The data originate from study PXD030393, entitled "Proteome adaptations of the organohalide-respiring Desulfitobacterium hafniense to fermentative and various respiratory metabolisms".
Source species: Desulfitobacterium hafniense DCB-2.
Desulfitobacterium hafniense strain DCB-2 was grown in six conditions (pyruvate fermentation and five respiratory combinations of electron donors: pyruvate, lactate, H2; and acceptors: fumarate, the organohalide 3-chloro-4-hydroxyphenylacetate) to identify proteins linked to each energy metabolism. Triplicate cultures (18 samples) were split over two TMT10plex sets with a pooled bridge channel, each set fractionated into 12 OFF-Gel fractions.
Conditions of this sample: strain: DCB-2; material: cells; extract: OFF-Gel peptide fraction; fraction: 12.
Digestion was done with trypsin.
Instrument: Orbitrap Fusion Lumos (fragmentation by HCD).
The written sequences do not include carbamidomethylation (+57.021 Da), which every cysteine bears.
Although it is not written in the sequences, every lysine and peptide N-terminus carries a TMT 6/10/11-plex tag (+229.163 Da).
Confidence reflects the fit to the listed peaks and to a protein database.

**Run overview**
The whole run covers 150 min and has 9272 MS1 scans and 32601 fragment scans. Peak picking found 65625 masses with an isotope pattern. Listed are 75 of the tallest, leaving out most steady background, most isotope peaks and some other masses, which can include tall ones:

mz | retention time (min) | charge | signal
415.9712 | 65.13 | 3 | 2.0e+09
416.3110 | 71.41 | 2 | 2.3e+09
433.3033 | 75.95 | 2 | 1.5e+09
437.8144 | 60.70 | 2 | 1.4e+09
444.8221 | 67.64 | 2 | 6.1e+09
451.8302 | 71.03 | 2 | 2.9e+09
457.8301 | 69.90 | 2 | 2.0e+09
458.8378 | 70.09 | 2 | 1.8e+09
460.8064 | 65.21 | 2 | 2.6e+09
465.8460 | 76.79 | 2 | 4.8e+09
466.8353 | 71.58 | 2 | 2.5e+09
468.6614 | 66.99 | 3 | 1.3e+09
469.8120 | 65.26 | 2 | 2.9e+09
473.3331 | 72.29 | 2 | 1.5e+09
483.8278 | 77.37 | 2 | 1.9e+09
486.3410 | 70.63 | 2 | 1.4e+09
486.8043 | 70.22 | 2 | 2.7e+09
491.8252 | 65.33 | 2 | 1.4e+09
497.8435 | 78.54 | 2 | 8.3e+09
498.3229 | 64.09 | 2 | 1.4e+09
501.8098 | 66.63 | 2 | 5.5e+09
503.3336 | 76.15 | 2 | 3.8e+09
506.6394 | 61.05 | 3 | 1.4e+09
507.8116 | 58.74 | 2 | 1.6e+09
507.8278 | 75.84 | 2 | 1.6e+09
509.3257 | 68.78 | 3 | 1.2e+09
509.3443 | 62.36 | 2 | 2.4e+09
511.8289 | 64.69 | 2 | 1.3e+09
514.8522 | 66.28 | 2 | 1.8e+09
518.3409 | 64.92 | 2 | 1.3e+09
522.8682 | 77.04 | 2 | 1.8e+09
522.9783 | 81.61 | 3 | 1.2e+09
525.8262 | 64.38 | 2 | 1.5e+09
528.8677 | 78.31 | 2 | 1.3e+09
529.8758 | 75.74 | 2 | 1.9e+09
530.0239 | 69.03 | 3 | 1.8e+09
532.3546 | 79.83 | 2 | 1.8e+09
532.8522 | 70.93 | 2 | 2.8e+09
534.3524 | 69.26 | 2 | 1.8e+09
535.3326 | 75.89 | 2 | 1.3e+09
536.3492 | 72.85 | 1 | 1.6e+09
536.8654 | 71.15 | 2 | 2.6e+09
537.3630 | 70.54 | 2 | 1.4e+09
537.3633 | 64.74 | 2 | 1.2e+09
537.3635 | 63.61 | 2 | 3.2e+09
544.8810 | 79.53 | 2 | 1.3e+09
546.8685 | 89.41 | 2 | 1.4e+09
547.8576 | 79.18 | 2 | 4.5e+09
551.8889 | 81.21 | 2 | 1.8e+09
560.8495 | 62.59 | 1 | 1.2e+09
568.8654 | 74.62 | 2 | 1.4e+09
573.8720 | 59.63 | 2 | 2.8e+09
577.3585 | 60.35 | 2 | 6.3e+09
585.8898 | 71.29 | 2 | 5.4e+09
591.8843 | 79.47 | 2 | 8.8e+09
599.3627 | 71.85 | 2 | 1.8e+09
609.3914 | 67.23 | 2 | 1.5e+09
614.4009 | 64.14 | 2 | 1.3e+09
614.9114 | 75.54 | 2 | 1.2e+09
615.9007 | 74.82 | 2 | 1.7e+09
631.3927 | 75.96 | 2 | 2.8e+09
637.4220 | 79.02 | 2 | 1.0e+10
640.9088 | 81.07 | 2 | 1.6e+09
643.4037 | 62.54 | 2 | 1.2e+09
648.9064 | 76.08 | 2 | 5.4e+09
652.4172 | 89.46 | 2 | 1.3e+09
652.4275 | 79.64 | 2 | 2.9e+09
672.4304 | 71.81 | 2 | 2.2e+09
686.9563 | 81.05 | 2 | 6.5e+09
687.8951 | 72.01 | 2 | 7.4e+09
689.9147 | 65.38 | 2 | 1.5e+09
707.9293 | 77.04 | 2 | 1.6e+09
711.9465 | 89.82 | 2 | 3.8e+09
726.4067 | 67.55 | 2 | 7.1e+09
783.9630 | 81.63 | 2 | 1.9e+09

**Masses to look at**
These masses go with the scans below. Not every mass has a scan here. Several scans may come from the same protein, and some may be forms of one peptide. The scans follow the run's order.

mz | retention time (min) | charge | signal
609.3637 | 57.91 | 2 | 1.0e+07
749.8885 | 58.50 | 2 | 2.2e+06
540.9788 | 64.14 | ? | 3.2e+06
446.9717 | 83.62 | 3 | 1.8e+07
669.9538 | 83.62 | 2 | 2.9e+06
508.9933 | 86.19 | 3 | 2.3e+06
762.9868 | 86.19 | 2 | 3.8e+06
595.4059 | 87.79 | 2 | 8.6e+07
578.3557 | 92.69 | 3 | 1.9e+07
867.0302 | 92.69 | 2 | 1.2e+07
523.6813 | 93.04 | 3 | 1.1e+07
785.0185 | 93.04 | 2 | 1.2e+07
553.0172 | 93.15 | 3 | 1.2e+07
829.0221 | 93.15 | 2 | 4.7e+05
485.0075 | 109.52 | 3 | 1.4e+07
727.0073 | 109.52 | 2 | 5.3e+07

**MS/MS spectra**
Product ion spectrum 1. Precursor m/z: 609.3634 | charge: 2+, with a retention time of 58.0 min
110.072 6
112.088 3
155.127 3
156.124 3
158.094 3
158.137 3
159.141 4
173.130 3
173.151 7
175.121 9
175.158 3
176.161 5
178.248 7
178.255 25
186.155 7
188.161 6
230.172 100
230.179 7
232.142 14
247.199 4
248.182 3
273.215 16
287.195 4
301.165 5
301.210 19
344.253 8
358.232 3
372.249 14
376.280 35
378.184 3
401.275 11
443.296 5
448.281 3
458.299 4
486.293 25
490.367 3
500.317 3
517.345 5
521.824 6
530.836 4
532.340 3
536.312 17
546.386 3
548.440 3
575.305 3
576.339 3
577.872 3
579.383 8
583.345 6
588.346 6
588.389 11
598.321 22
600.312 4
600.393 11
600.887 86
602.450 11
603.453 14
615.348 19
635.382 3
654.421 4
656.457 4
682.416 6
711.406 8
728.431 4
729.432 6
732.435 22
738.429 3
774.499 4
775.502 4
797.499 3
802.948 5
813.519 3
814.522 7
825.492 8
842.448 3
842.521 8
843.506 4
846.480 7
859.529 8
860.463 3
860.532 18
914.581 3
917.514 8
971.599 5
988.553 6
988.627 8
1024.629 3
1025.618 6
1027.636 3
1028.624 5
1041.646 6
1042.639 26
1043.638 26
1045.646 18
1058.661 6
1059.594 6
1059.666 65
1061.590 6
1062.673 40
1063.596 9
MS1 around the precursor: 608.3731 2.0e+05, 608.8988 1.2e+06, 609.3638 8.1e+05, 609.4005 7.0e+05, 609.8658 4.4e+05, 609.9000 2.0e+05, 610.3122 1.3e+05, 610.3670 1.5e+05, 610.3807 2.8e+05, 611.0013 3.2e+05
Best match: AANPVCK
Certainty: near certain
Alternatives: none found
Fragment matches:
* 230.172 = intact tag
* 273.215 = a1
* 301.210 = b1
* 344.253 = a2
* 372.249 = b2
* 376.280 = y1
* 458.299 = a3
* 486.293 = b3
* 536.312 = y2
* 583.345 = b4
* 635.382 = y3
* 654.421 = a5
* 682.416 = b5
* 732.435 = y4
* 842.448 = b6
* 846.480 = y5
* 917.514 = y6

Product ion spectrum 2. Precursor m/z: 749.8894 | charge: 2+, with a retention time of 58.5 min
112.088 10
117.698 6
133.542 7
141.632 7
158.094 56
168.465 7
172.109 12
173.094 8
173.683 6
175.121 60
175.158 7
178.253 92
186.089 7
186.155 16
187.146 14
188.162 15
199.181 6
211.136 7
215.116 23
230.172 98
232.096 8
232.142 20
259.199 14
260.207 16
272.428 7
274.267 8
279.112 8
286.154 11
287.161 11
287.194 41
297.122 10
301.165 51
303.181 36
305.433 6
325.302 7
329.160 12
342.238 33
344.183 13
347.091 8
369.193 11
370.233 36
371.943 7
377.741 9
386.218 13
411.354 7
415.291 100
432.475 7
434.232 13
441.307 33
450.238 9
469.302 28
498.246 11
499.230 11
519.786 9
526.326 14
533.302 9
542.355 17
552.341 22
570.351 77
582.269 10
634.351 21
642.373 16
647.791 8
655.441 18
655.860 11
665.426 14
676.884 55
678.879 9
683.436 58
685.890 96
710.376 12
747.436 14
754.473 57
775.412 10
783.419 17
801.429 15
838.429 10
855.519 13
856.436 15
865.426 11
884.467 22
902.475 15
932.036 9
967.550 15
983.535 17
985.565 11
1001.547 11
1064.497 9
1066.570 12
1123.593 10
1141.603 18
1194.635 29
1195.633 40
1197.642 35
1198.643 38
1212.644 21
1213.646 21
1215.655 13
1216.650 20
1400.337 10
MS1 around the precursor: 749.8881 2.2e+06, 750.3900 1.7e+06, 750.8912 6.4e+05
Best match: none found

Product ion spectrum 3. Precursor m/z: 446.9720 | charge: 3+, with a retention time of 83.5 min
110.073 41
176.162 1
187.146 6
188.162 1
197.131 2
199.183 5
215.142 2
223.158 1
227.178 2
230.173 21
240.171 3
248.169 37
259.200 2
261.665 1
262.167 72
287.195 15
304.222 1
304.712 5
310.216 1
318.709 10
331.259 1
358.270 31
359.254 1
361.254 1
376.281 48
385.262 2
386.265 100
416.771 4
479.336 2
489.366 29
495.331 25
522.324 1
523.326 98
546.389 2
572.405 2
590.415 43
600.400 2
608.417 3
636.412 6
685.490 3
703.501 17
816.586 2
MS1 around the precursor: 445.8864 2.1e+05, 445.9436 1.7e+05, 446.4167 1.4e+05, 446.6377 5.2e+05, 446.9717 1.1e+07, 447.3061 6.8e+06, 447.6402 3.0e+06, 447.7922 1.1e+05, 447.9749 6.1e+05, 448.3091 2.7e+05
Best match: GVHLLTLK
Certainty: near certain
Alternatives: none found
Fragment matches:
* 110.073 = Imm-H
* 187.146 = internal LT-CO
* 197.131 = internal LT-H2O
* 199.183 = internal LL-CO
* 215.142 = internal LT
* 227.178 = internal LL
* 230.173 = intact tag
* 259.200 = a1
* 262.167 = b3++
* 287.195 = b1
* 318.709 = b4++
* 358.270 = a2
* 359.254 = y1-NH3
* 376.281 = y1
* 386.265 = b2
* 416.771 = b6-H2O++
* 489.366 = y2
* 495.331 = a3
* 523.326 = b3
* 572.405 = y3-H2O
* 590.415 = y3
* 608.417 = a4
* 636.412 = b4
* 685.490 = y4-H2O
* 703.501 = y4
* 816.586 = y5

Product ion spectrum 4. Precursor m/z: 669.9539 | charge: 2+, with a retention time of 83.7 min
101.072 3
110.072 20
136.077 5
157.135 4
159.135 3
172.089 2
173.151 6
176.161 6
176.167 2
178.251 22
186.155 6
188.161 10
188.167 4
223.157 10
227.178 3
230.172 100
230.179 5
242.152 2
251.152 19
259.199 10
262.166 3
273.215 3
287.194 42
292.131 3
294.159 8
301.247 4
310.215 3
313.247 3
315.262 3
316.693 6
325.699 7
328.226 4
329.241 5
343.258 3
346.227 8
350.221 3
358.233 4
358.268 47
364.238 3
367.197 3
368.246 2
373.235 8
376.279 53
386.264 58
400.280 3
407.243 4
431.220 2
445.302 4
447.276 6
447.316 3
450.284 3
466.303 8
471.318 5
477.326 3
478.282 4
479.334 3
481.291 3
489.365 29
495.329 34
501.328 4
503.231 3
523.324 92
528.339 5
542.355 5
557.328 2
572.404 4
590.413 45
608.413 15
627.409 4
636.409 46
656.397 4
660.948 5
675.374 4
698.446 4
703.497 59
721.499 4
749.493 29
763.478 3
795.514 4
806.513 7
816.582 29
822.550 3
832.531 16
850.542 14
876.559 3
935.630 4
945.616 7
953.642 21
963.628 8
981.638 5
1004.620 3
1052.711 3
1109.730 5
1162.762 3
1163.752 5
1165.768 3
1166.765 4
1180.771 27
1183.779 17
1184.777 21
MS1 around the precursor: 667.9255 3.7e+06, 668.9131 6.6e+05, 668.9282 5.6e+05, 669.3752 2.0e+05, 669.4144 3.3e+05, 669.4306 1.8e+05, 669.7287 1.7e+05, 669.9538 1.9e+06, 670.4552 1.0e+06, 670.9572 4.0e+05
Same neutral mass as scan 3, at another charge and at about the same time. The peaks in common include scan 3's b2, b3, b4, y1, y2, y3, y4 and y5.
Best match: GVHLLTLK
Certainty: near certain
Alternatives: none found
Fragment matches:
* 110.072 = Imm-H
* 223.157 = internal HL-CO
* 227.178 = internal LL
* 230.172 = intact tag
* 251.152 = internal HL
* 259.199 = a1
* 287.194 = b1
* 310.215 = internal LLT-H2O
* 328.226 = internal LLT
* 350.221 = internal VHL
* 358.268 = a2
* 364.238 = internal HLL
* 376.279 = y1
* 386.264 = b2
* 400.280 = y5-NH3++
* 477.326 = y6++
* 489.365 = y2
* 495.329 = a3
* 523.324 = b3
* 572.404 = y3-H2O
* 590.413 = y3
* 608.413 = a4
* 636.409 = b4
* 660.948 = precursor-H2O++
* 703.497 = y4
* 721.499 = a5
* 749.493 = b5
* 816.582 = y5
* 822.550 = a6
* 832.531 = b6-H2O
* 850.542 = b6
* 935.630 = y6-H2O
* 945.616 = b7-H2O
* 953.642 = y6
* 963.628 = b7
* 1052.711 = y7

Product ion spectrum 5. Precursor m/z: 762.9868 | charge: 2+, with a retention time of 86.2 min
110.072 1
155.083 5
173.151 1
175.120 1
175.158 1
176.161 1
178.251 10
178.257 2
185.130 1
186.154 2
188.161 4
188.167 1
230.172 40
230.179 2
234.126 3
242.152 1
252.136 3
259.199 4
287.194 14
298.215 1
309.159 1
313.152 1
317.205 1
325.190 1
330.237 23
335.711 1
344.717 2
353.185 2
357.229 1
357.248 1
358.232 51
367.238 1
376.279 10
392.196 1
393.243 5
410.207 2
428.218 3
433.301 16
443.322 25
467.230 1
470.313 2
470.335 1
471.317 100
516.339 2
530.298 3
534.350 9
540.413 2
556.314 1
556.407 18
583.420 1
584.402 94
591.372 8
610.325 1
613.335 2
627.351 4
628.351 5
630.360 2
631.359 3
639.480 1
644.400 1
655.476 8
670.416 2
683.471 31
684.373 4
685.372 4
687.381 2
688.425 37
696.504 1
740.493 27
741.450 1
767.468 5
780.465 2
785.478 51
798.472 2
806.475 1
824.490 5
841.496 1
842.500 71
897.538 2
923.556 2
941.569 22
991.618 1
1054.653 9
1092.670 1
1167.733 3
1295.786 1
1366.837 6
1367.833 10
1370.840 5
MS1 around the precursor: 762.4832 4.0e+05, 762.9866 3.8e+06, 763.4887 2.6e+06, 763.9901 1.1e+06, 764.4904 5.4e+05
Best match: GALLVGPPGTGK
Certainty: near certain
Alternatives: none found
Fragment matches:
* 155.083 = internal GP
* 185.130 = internal AL
* 230.172 = intact tag
* 252.136 = internal GPP
* 259.199 = a1
* 287.194 = b1
* 298.215 = internal ALL
* 309.159 = internal GPPG
* 313.152 = internal PGTG
* 330.237 = a2
* 353.185 = internal PPGT
* 358.232 = b2
* 367.238 = internal LVGP
* 376.279 = y1
* 393.243 = y6++
* 410.207 = internal PPGTG
* 433.301 = y2
* 443.322 = a3
* 471.317 = b3
* 516.339 = y3-H2O
* 534.350 = y3
* 556.407 = a4
* 584.402 = b4
* 591.372 = y4
* 655.476 = a5
* 670.416 = y5-H2O
* 683.471 = b5
* 688.425 = y5
* 740.493 = b6
* 767.468 = y6-H2O
* 785.478 = y6
* 824.490 = y7-H2O
* 842.500 = y7
* 923.556 = y8-H2O
* 941.569 = y8
* 991.618 = b9
* 1054.653 = y9
* 1092.670 = b10
* 1167.733 = y10

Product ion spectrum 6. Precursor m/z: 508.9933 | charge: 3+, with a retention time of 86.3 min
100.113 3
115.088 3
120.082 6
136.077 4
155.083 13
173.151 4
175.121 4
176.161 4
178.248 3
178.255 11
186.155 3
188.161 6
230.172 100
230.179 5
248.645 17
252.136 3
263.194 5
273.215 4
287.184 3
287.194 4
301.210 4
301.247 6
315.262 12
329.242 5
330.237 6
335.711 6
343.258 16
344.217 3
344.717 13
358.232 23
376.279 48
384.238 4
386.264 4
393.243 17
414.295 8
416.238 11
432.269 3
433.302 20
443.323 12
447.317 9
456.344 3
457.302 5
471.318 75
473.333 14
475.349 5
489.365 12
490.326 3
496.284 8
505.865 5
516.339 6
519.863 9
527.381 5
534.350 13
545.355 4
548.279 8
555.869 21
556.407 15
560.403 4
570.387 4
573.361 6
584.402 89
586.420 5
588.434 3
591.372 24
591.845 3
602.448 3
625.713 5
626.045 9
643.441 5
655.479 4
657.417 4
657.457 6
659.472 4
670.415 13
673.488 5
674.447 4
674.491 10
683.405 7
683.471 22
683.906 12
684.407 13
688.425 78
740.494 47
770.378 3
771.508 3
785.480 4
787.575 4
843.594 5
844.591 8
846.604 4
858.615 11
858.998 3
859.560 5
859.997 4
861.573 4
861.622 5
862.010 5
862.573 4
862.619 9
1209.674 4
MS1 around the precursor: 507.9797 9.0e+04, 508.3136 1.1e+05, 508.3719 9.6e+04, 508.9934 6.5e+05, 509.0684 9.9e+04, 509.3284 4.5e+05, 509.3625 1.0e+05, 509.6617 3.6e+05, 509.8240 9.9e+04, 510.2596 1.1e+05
Same neutral mass as scan 5, in a different charge state and at about the same time. Recurring here: scan 5's b6, y1, y2, y3, y4, y5, y6 and y6++.
Best match: GALLVGPPGTGK
Certainty: near certain
Alternatives: none found
Fragment matches:
* 155.083 = internal GP
* 230.172 = intact tag
* 252.136 = internal GPP
* 287.184 = y4-H2O++
* 287.194 = b1
* 330.237 = a2
* 335.711 = y5-H2O++
* 344.717 = y5++
* 358.232 = b2
* 376.279 = y1
* 384.238 = y6-H2O++
* 393.243 = y6++
* 433.302 = y2
* 443.323 = a3
* 471.318 = b3
* 516.339 = y3-H2O
* 534.350 = y3
* 556.407 = a4
* 573.361 = y4-H2O
* 584.402 = b4
* 591.372 = y4
* 655.479 = a5
* 670.415 = y5-H2O
* 683.471 = b5
* 688.425 = y5
* 740.494 = b6
* 785.480 = y6

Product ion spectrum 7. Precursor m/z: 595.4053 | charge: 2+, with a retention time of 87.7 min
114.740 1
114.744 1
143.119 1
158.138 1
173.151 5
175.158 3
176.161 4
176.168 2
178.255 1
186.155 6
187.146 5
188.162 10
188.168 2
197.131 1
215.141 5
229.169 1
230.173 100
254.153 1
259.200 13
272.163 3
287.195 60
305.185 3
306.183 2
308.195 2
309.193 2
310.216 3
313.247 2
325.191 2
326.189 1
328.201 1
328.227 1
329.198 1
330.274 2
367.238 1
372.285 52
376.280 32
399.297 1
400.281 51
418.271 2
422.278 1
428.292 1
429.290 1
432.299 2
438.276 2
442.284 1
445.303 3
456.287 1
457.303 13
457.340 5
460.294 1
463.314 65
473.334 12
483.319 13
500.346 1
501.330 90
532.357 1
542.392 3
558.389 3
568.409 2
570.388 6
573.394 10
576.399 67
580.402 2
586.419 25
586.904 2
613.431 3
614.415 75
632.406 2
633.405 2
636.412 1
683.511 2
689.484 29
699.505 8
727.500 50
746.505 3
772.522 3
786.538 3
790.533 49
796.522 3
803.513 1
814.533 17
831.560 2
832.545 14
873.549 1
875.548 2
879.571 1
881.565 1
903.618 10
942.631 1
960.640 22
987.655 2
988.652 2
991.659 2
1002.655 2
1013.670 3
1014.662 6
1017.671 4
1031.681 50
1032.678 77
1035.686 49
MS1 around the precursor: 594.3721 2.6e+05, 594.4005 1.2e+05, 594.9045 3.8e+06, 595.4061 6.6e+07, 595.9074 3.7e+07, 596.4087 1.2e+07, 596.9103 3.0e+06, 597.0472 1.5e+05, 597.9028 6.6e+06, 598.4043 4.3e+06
Best match: GITILSK
Certainty: near certain
Alternatives: none found
Fragment matches:
* 187.146 = internal IT-CO
* 197.131 = internal IT-H2O
* 215.141 = internal IT
* 230.173 = intact tag
* 259.200 = a1
* 287.195 = b1
* 310.216 = internal ITI-H2O
* 328.227 = internal ITI
* 372.285 = a2
* 376.280 = y1
* 400.281 = b2
* 445.303 = y2-H2O
* 463.314 = y2
* 473.334 = a3
* 483.319 = b3-H2O
* 501.330 = b3
* 558.389 = y3-H2O
* 576.399 = y3
* 586.419 = a4
* 614.415 = b4
* 689.484 = y4
* 699.505 = a5
* 727.500 = b5
* 772.522 = y5-H2O
* 786.538 = a6
* 790.533 = y5
* 796.522 = b6-H2O
* 814.533 = b6
* 903.618 = y6

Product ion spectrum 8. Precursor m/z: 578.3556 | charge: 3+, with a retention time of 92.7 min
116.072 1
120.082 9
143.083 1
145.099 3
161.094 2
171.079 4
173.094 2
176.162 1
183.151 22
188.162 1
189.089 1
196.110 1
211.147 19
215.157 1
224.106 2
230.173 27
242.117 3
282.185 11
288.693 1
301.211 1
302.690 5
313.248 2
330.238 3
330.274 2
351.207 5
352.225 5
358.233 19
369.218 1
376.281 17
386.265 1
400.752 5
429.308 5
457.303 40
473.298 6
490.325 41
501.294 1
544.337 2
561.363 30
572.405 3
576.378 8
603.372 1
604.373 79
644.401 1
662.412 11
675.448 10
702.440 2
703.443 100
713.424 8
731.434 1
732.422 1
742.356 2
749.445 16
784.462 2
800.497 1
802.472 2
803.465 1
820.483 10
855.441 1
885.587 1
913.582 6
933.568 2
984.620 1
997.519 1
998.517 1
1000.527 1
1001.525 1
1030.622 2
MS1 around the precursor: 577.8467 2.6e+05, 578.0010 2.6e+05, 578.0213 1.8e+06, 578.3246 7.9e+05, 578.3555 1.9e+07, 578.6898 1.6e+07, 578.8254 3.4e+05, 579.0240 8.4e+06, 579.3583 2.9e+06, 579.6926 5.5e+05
Best match: QVFVPLASTANK
Certainty: near certain
Alternatives: none found
Fragment matches:
* 120.082 = Imm-F
* 145.099 = internal TA-CO
* 161.094 = internal ST-CO
* 171.079 = internal ST-H2O
* 173.094 = internal TA
* 183.151 = internal PL-CO
* 189.089 = internal ST
* 211.147 = internal PL
* 230.173 = intact tag
* 282.185 = internal PLA
* 330.238 = a1
* 358.233 = b1
* 369.218 = internal PLAS
* 376.281 = y1
* 429.308 = a2
* 457.303 = b2
* 473.298 = y2-NH3
* 490.325 = y2
* 544.337 = y3-NH3
* 561.363 = y3
* 576.378 = a3
* 604.373 = b3
* 644.401 = y4-H2O
* 662.412 = y4
* 675.448 = a4
* 703.443 = b4
* 731.434 = y5-H2O
* 732.422 = y5-NH3
* 749.445 = y5
* 800.497 = b5
* 802.472 = y6-H2O
* 820.483 = y6
* 885.587 = a6
* 913.582 = b6
* 933.568 = y7
* 984.620 = b7
* 1030.622 = y8

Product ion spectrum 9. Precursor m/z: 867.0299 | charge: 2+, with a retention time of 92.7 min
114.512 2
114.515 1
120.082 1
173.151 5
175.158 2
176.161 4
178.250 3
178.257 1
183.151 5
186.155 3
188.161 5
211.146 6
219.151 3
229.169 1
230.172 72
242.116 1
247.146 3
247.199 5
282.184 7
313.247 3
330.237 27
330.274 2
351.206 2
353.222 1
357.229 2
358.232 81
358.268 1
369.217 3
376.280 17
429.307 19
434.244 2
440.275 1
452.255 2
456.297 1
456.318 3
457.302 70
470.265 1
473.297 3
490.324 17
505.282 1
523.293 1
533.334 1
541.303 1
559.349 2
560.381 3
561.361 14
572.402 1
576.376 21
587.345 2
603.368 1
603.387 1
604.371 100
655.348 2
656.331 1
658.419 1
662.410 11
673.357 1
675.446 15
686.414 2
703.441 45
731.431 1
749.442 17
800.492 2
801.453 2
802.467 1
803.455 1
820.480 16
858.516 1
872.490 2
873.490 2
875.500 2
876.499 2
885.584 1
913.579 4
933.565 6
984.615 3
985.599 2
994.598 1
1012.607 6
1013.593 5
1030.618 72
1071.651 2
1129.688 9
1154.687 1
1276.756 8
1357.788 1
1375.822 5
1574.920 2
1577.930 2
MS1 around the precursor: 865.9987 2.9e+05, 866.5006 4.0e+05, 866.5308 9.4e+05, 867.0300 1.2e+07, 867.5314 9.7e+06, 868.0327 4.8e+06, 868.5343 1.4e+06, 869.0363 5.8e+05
Same neutral mass as scan 8, in a different charge state and at about the same time. Recurring here: scan 8's y1, y2, y3, y4, y5, y6, y7 and y8.
Best match: QVFVPLASTANK
Certainty: near certain
Alternatives: none found
Fragment matches:
* 120.082 = Imm-F
* 183.151 = internal PL-CO
* 211.146 = internal PL
* 219.151 = internal VF-CO
* 230.172 = intact tag
* 247.146 = internal VF
* 282.184 = internal PLA
* 330.237 = a1
* 358.232 = b1
* 358.268 = y1-H2O
* 369.217 = internal PLAS
* 376.280 = y1
* 429.307 = a2
* 440.275 = b2-NH3
* 457.302 = b2
* 470.265 = internal PLAST
* 473.297 = y2-NH3
* 490.324 = y2
* 541.303 = internal PLASTA
* 561.361 = y3
* 576.376 = a3
* 587.345 = b3-NH3
* 604.371 = b3
* 662.410 = y4
* 675.446 = a4
* 686.414 = b4-NH3
* 703.441 = b4
* 731.431 = y5-H2O
* 749.442 = y5
* 800.492 = b5
* 802.467 = y6-H2O
* 803.455 = y6-NH3
* 820.480 = y6
* 858.516 = precursor-NH3++
* 885.584 = a6
* 913.579 = b6
* 933.565 = y7
* 984.615 = b7
* 1012.607 = y8-H2O
* 1013.593 = y8-NH3
* 1030.618 = y8
* 1071.651 = b8
* 1129.688 = y9
* 1154.687 = b9-H2O
* 1276.756 = y10
* 1357.788 = b11
* 1375.822 = y11

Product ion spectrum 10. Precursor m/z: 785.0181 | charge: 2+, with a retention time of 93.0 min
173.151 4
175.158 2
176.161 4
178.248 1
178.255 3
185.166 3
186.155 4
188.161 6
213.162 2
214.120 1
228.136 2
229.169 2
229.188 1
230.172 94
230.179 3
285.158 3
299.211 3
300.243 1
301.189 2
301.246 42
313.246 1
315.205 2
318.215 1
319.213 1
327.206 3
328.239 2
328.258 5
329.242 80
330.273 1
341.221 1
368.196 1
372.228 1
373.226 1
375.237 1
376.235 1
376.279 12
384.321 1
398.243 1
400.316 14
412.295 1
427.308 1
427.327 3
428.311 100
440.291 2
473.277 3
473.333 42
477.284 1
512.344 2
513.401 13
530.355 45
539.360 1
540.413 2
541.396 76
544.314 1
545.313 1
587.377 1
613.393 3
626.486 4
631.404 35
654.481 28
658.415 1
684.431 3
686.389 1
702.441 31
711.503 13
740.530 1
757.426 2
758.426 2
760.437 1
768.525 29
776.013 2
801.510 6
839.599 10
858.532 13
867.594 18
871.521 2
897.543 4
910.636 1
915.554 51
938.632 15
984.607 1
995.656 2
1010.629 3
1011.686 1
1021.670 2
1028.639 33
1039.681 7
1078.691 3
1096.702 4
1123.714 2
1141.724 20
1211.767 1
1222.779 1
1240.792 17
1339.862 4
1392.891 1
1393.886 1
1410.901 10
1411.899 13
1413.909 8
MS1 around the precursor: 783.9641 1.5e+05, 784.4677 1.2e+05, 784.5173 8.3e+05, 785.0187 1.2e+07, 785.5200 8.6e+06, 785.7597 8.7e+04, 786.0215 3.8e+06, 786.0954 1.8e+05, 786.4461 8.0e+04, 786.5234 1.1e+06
Best match: VVIIGGVATGPK
Certainty: near certain
Alternatives: none found
Fragment matches:
* 185.166 = internal VI-CO
* 213.162 = internal VI
* 214.120 = internal GGV
* 228.136 = internal IGG
* 230.172 = intact tag
* 285.158 = internal GGVA
* 301.246 = a1
* 327.206 = internal IGGV
* 329.242 = b1
* 341.221 = internal IIGG
* 376.279 = y1
* 400.316 = a2
* 428.311 = b2
* 473.333 = y2
* 512.344 = y3-H2O
* 513.401 = a3
* 530.355 = y3
* 541.396 = b3
* 613.393 = y4-H2O
* 626.486 = a4
* 631.404 = y4
* 654.481 = b4
* 684.431 = y5-H2O
* 702.441 = y5
* 711.503 = b5
* 740.530 = a6
* 768.525 = b6
* 776.013 = precursor-H2O++
* 801.510 = y6
* 839.599 = a7
* 858.532 = y7
* 867.594 = b7
* 897.543 = y8-H2O
* 910.636 = a8
* 915.554 = y8
* 938.632 = b8
* 1010.629 = y9-H2O
* 1011.686 = a9
* 1021.670 = b9-H2O
* 1028.639 = y9
* 1039.681 = b9
* 1078.691 = b10-H2O
* 1096.702 = b10
* 1123.714 = y10-H2O
* 1141.724 = y10
* 1222.779 = y11-H2O
* 1240.792 = y11

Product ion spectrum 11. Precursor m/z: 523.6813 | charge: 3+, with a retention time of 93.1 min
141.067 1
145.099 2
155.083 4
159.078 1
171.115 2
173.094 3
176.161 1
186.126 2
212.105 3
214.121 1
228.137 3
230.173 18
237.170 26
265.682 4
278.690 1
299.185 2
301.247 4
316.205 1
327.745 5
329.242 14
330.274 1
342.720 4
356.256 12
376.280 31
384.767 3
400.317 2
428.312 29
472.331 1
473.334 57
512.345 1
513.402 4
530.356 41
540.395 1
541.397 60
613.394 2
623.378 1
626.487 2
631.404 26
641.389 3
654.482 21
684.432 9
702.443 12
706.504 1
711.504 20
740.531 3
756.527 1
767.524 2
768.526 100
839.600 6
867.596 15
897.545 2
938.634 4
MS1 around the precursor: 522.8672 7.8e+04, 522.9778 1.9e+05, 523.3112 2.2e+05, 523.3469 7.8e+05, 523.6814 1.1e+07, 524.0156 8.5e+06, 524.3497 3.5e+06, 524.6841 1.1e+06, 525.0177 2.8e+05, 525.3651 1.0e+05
Same neutral mass as scan 10, at another charge and at about the same time. Recurring here: that scan's b6, b7, b8, y1, y2, y3, y4 and y5.
Best match: VVIIGGVATGPK
Certainty: near certain
Alternatives: none found
Fragment matches:
* 141.067 = internal TG-H2O
* 145.099 = internal AT-CO
* 155.083 = internal GP
* 159.078 = internal TG
* 171.115 = internal IG
* 173.094 = internal AT
* 214.121 = internal GGV
* 228.137 = internal IGG
* 230.173 = intact tag
* 237.170 = y2++
* 265.682 = y3++
* 301.247 = a1
* 316.205 = y4++
* 329.242 = b1
* 342.720 = y5-H2O++
* 376.280 = y1
* 400.317 = a2
* 428.312 = b2
* 473.334 = y2
* 512.345 = y3-H2O
* 513.402 = a3
* 530.356 = y3
* 541.397 = b3
* 613.394 = y4-H2O
* 626.487 = a4
* 631.404 = y4
* 654.482 = b4
* 684.432 = y5-H2O
* 702.443 = y5
* 711.504 = b5
* 740.531 = a6
* 768.526 = b6
* 839.600 = a7
* 867.596 = b7
* 897.545 = y8-H2O
* 938.634 = b8

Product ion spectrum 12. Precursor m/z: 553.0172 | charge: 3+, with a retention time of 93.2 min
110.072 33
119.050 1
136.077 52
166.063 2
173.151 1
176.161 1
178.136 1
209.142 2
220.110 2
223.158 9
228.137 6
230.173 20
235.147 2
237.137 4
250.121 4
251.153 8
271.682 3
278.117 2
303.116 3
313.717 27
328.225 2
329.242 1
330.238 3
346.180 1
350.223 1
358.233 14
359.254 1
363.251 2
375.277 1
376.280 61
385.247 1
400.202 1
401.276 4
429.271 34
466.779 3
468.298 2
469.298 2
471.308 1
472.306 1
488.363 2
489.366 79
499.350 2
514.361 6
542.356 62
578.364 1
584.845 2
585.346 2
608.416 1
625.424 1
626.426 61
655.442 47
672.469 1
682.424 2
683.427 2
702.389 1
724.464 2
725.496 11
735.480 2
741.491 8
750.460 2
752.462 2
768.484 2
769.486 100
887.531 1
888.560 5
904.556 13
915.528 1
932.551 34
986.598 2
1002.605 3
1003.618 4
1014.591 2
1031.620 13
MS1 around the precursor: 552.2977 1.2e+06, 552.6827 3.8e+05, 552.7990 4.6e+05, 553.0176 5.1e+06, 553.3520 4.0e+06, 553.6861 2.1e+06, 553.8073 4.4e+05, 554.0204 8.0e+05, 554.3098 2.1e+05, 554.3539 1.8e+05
Best match: QALLNYVHLK
Certainty: near certain
Alternatives: none found
Fragment matches:
* 110.072 = Imm-H
* 136.077 = Imm-Y
* 209.142 = internal VH-CO
* 223.158 = internal HL-CO
* 228.137 = internal LN
* 230.173 = intact tag
* 237.137 = internal VH
* 250.121 = internal NY-CO
* 251.153 = internal HL
* 278.117 = internal NY
* 313.717 = y3++
* 330.238 = a1
* 350.223 = internal VHL
* 358.233 = b1
* 359.254 = y1-NH3
* 363.251 = y4++
* 376.280 = y1
* 400.202 = internal YVH
* 401.276 = a2
* 429.271 = b2
* 489.366 = y2
* 514.361 = a3
* 542.356 = b3
* 584.845 = b8++
* 585.346 = b8++ isotope
* 608.416 = y3-H2O
* 626.426 = y3
* 655.442 = b4
* 725.496 = y4
* 741.491 = a5
* 752.462 = b5-NH3
* 769.486 = b5
* 888.560 = y5
* 904.556 = a6
* 915.528 = b6-NH3
* 932.551 = b6
* 1002.605 = y6
* 1014.591 = b7-NH3
* 1031.620 = b7

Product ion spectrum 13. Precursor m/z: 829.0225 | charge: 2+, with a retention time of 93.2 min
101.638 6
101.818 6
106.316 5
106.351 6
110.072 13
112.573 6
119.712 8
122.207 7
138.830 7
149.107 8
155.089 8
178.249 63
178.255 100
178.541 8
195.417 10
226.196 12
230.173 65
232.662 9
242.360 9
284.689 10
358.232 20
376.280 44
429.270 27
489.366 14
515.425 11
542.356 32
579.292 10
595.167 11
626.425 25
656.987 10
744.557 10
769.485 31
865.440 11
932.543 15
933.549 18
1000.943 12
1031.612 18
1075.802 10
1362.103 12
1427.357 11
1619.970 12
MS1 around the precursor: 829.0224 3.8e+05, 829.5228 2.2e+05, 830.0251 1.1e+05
Same neutral mass as scan 12, in a different charge state and at about the same time. The peaks in common include that scan's b2, b3, b5, b6, b7, y1, y2 and y3.
Best match: QALLNYVHLK
Certainty: near certain
Alternatives: none found
Fragment matches:
* 110.072 = Imm-H
* 230.173 = intact tag
* 358.232 = b1
* 376.280 = y1
* 429.270 = b2
* 489.366 = y2
* 542.356 = b3
* 626.425 = y3
* 769.485 = b5
* 932.543 = b6
* 1031.612 = b7

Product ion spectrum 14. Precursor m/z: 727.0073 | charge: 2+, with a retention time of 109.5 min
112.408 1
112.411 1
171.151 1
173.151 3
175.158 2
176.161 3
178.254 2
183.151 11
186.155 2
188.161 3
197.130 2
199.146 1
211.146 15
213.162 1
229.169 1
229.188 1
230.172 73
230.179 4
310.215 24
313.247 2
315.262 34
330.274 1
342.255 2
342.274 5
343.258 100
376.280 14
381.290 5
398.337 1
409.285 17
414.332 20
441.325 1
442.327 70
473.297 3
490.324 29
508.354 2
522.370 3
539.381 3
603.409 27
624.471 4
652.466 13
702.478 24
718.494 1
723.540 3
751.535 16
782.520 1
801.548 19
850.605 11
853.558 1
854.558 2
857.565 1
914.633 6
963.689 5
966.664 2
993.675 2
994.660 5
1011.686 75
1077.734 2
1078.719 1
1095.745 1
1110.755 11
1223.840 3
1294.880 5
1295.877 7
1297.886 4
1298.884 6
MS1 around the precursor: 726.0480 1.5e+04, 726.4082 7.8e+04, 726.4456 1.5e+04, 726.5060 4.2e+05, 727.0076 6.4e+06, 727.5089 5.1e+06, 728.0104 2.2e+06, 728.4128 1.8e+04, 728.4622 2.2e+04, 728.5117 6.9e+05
Best match: LVPIVVINK
Certainty: near certain
Alternatives: none found
Fragment matches:
* 171.151 = internal VV-CO
* 183.151 = internal PI-CO
* 197.130 = internal VP
* 199.146 = internal VV
* 211.146 = internal PI
* 213.162 = internal IV
* 230.172 = intact tag
* 310.215 = internal VPI
* 315.262 = a1
* 343.258 = b1
* 376.280 = y1
* 409.285 = internal VPIV
* 414.332 = a2
* 442.327 = b2
* 473.297 = y2-NH3
* 490.324 = y2
* 522.370 = internal PIVVI
* 539.381 = b3
* 603.409 = y3
* 624.471 = a4
* 652.466 = b4
* 702.478 = y4
* 718.494 = precursor-NH3++
* 723.540 = a5
* 751.535 = b5
* 801.548 = y5
* 850.605 = b6
* 914.633 = y6
* 963.689 = b7
* 994.660 = y7-NH3
* 1011.686 = y7
* 1077.734 = b8
* 1110.755 = y8

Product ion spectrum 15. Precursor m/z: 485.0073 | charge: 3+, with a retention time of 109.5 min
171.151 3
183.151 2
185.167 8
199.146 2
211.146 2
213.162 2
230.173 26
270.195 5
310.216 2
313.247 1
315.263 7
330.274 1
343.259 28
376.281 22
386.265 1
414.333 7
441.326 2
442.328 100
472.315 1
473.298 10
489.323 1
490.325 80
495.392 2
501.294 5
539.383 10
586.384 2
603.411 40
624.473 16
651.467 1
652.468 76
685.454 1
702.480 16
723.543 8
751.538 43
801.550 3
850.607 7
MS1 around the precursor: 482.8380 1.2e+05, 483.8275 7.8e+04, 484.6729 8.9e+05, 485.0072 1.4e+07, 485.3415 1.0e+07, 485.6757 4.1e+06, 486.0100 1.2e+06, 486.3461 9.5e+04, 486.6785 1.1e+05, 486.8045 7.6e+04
Same neutral mass as scan 14, in a different charge state and at about the same time. Recurring here: that scan's b4, b5, b6, y1, y2, y3, y4 and y5.
Best match: LVPIVVINK
Certainty: near certain
Alternatives: none found
Fragment matches:
* 171.151 = internal VV-CO
* 183.151 = internal PI-CO
* 185.167 = internal IV-CO
* 199.146 = internal VV
* 211.146 = internal PI
* 213.162 = internal IV
* 230.173 = intact tag
* 310.216 = internal VPI
* 315.263 = a1
* 343.259 = b1
* 376.281 = y1
* 414.333 = a2
* 442.328 = b2
* 472.315 = y2-H2O
* 473.298 = y2-NH3
* 490.325 = y2
* 539.383 = b3
* 586.384 = y3-NH3
* 603.411 = y3
* 624.473 = a4
* 652.468 = b4
* 685.454 = y4-NH3
* 702.480 = y4
* 723.543 = a5
* 751.538 = b5
* 801.550 = y5
* 850.607 = b6

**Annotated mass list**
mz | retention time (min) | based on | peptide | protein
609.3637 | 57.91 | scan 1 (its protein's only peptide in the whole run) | AANPVCK | Radical SAM domain protein (B8FTT9) (rests on one peptide)
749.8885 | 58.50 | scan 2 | unknown | -
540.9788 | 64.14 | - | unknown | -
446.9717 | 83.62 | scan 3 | GVHLLTLK | Transcriptional regulatory protein (B8G181)
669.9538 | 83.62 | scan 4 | GVHLLTLK | Transcriptional regulatory protein (B8G181)
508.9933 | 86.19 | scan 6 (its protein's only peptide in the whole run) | GALLVGPPGTGK | ftsH (rests on one peptide)
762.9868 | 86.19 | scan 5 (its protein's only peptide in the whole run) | GALLVGPPGTGK | ftsH (rests on one peptide)
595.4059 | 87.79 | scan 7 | GITILSK | bipA
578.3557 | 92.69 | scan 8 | QVFVPLASTANK | FAD-dependent pyridine nucleotide-disulphide oxidoreductase (B8G0P9)
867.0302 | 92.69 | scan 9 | QVFVPLASTANK | FAD-dependent pyridine nucleotide-disulphide oxidoreductase (B8G0P9)
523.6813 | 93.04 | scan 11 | VVIIGGVATGPK | FAD-dependent pyridine nucleotide-disulphide oxidoreductase (B8G0P9)
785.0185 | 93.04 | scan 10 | VVIIGGVATGPK | FAD-dependent pyridine nucleotide-disulphide oxidoreductase (B8G0P9)
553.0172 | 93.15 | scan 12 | QALLNYVHLK | Transcriptional regulatory protein (B8G181)
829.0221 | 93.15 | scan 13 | QALLNYVHLK | Transcriptional regulatory protein (B8G181)
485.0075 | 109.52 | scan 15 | LVPIVVINK | bipA
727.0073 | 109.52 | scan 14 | LVPIVVINK | bipA

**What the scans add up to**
- Scans 3, 4, 12 and 13: 2 peptides of Transcriptional regulatory protein (Dhaf_1239, B8G181). These scans cover residues 116-125 and 158-165 of its 225 residues.
- Scans 7, 14 and 15: 2 peptides of Large ribosomal subunit assembly factor BipA (bipA, B8FWE0). These scans cover residues 54-60 and 122-130 of its 610 residues.
- Scans 8, 9, 10 and 11: 2 peptides of FAD-dependent pyridine nucleotide-disulphide oxidoreductase (Dhaf_0250, B8G0P9). These scans cover residues 3-14 and 303-314 of its 564 residues.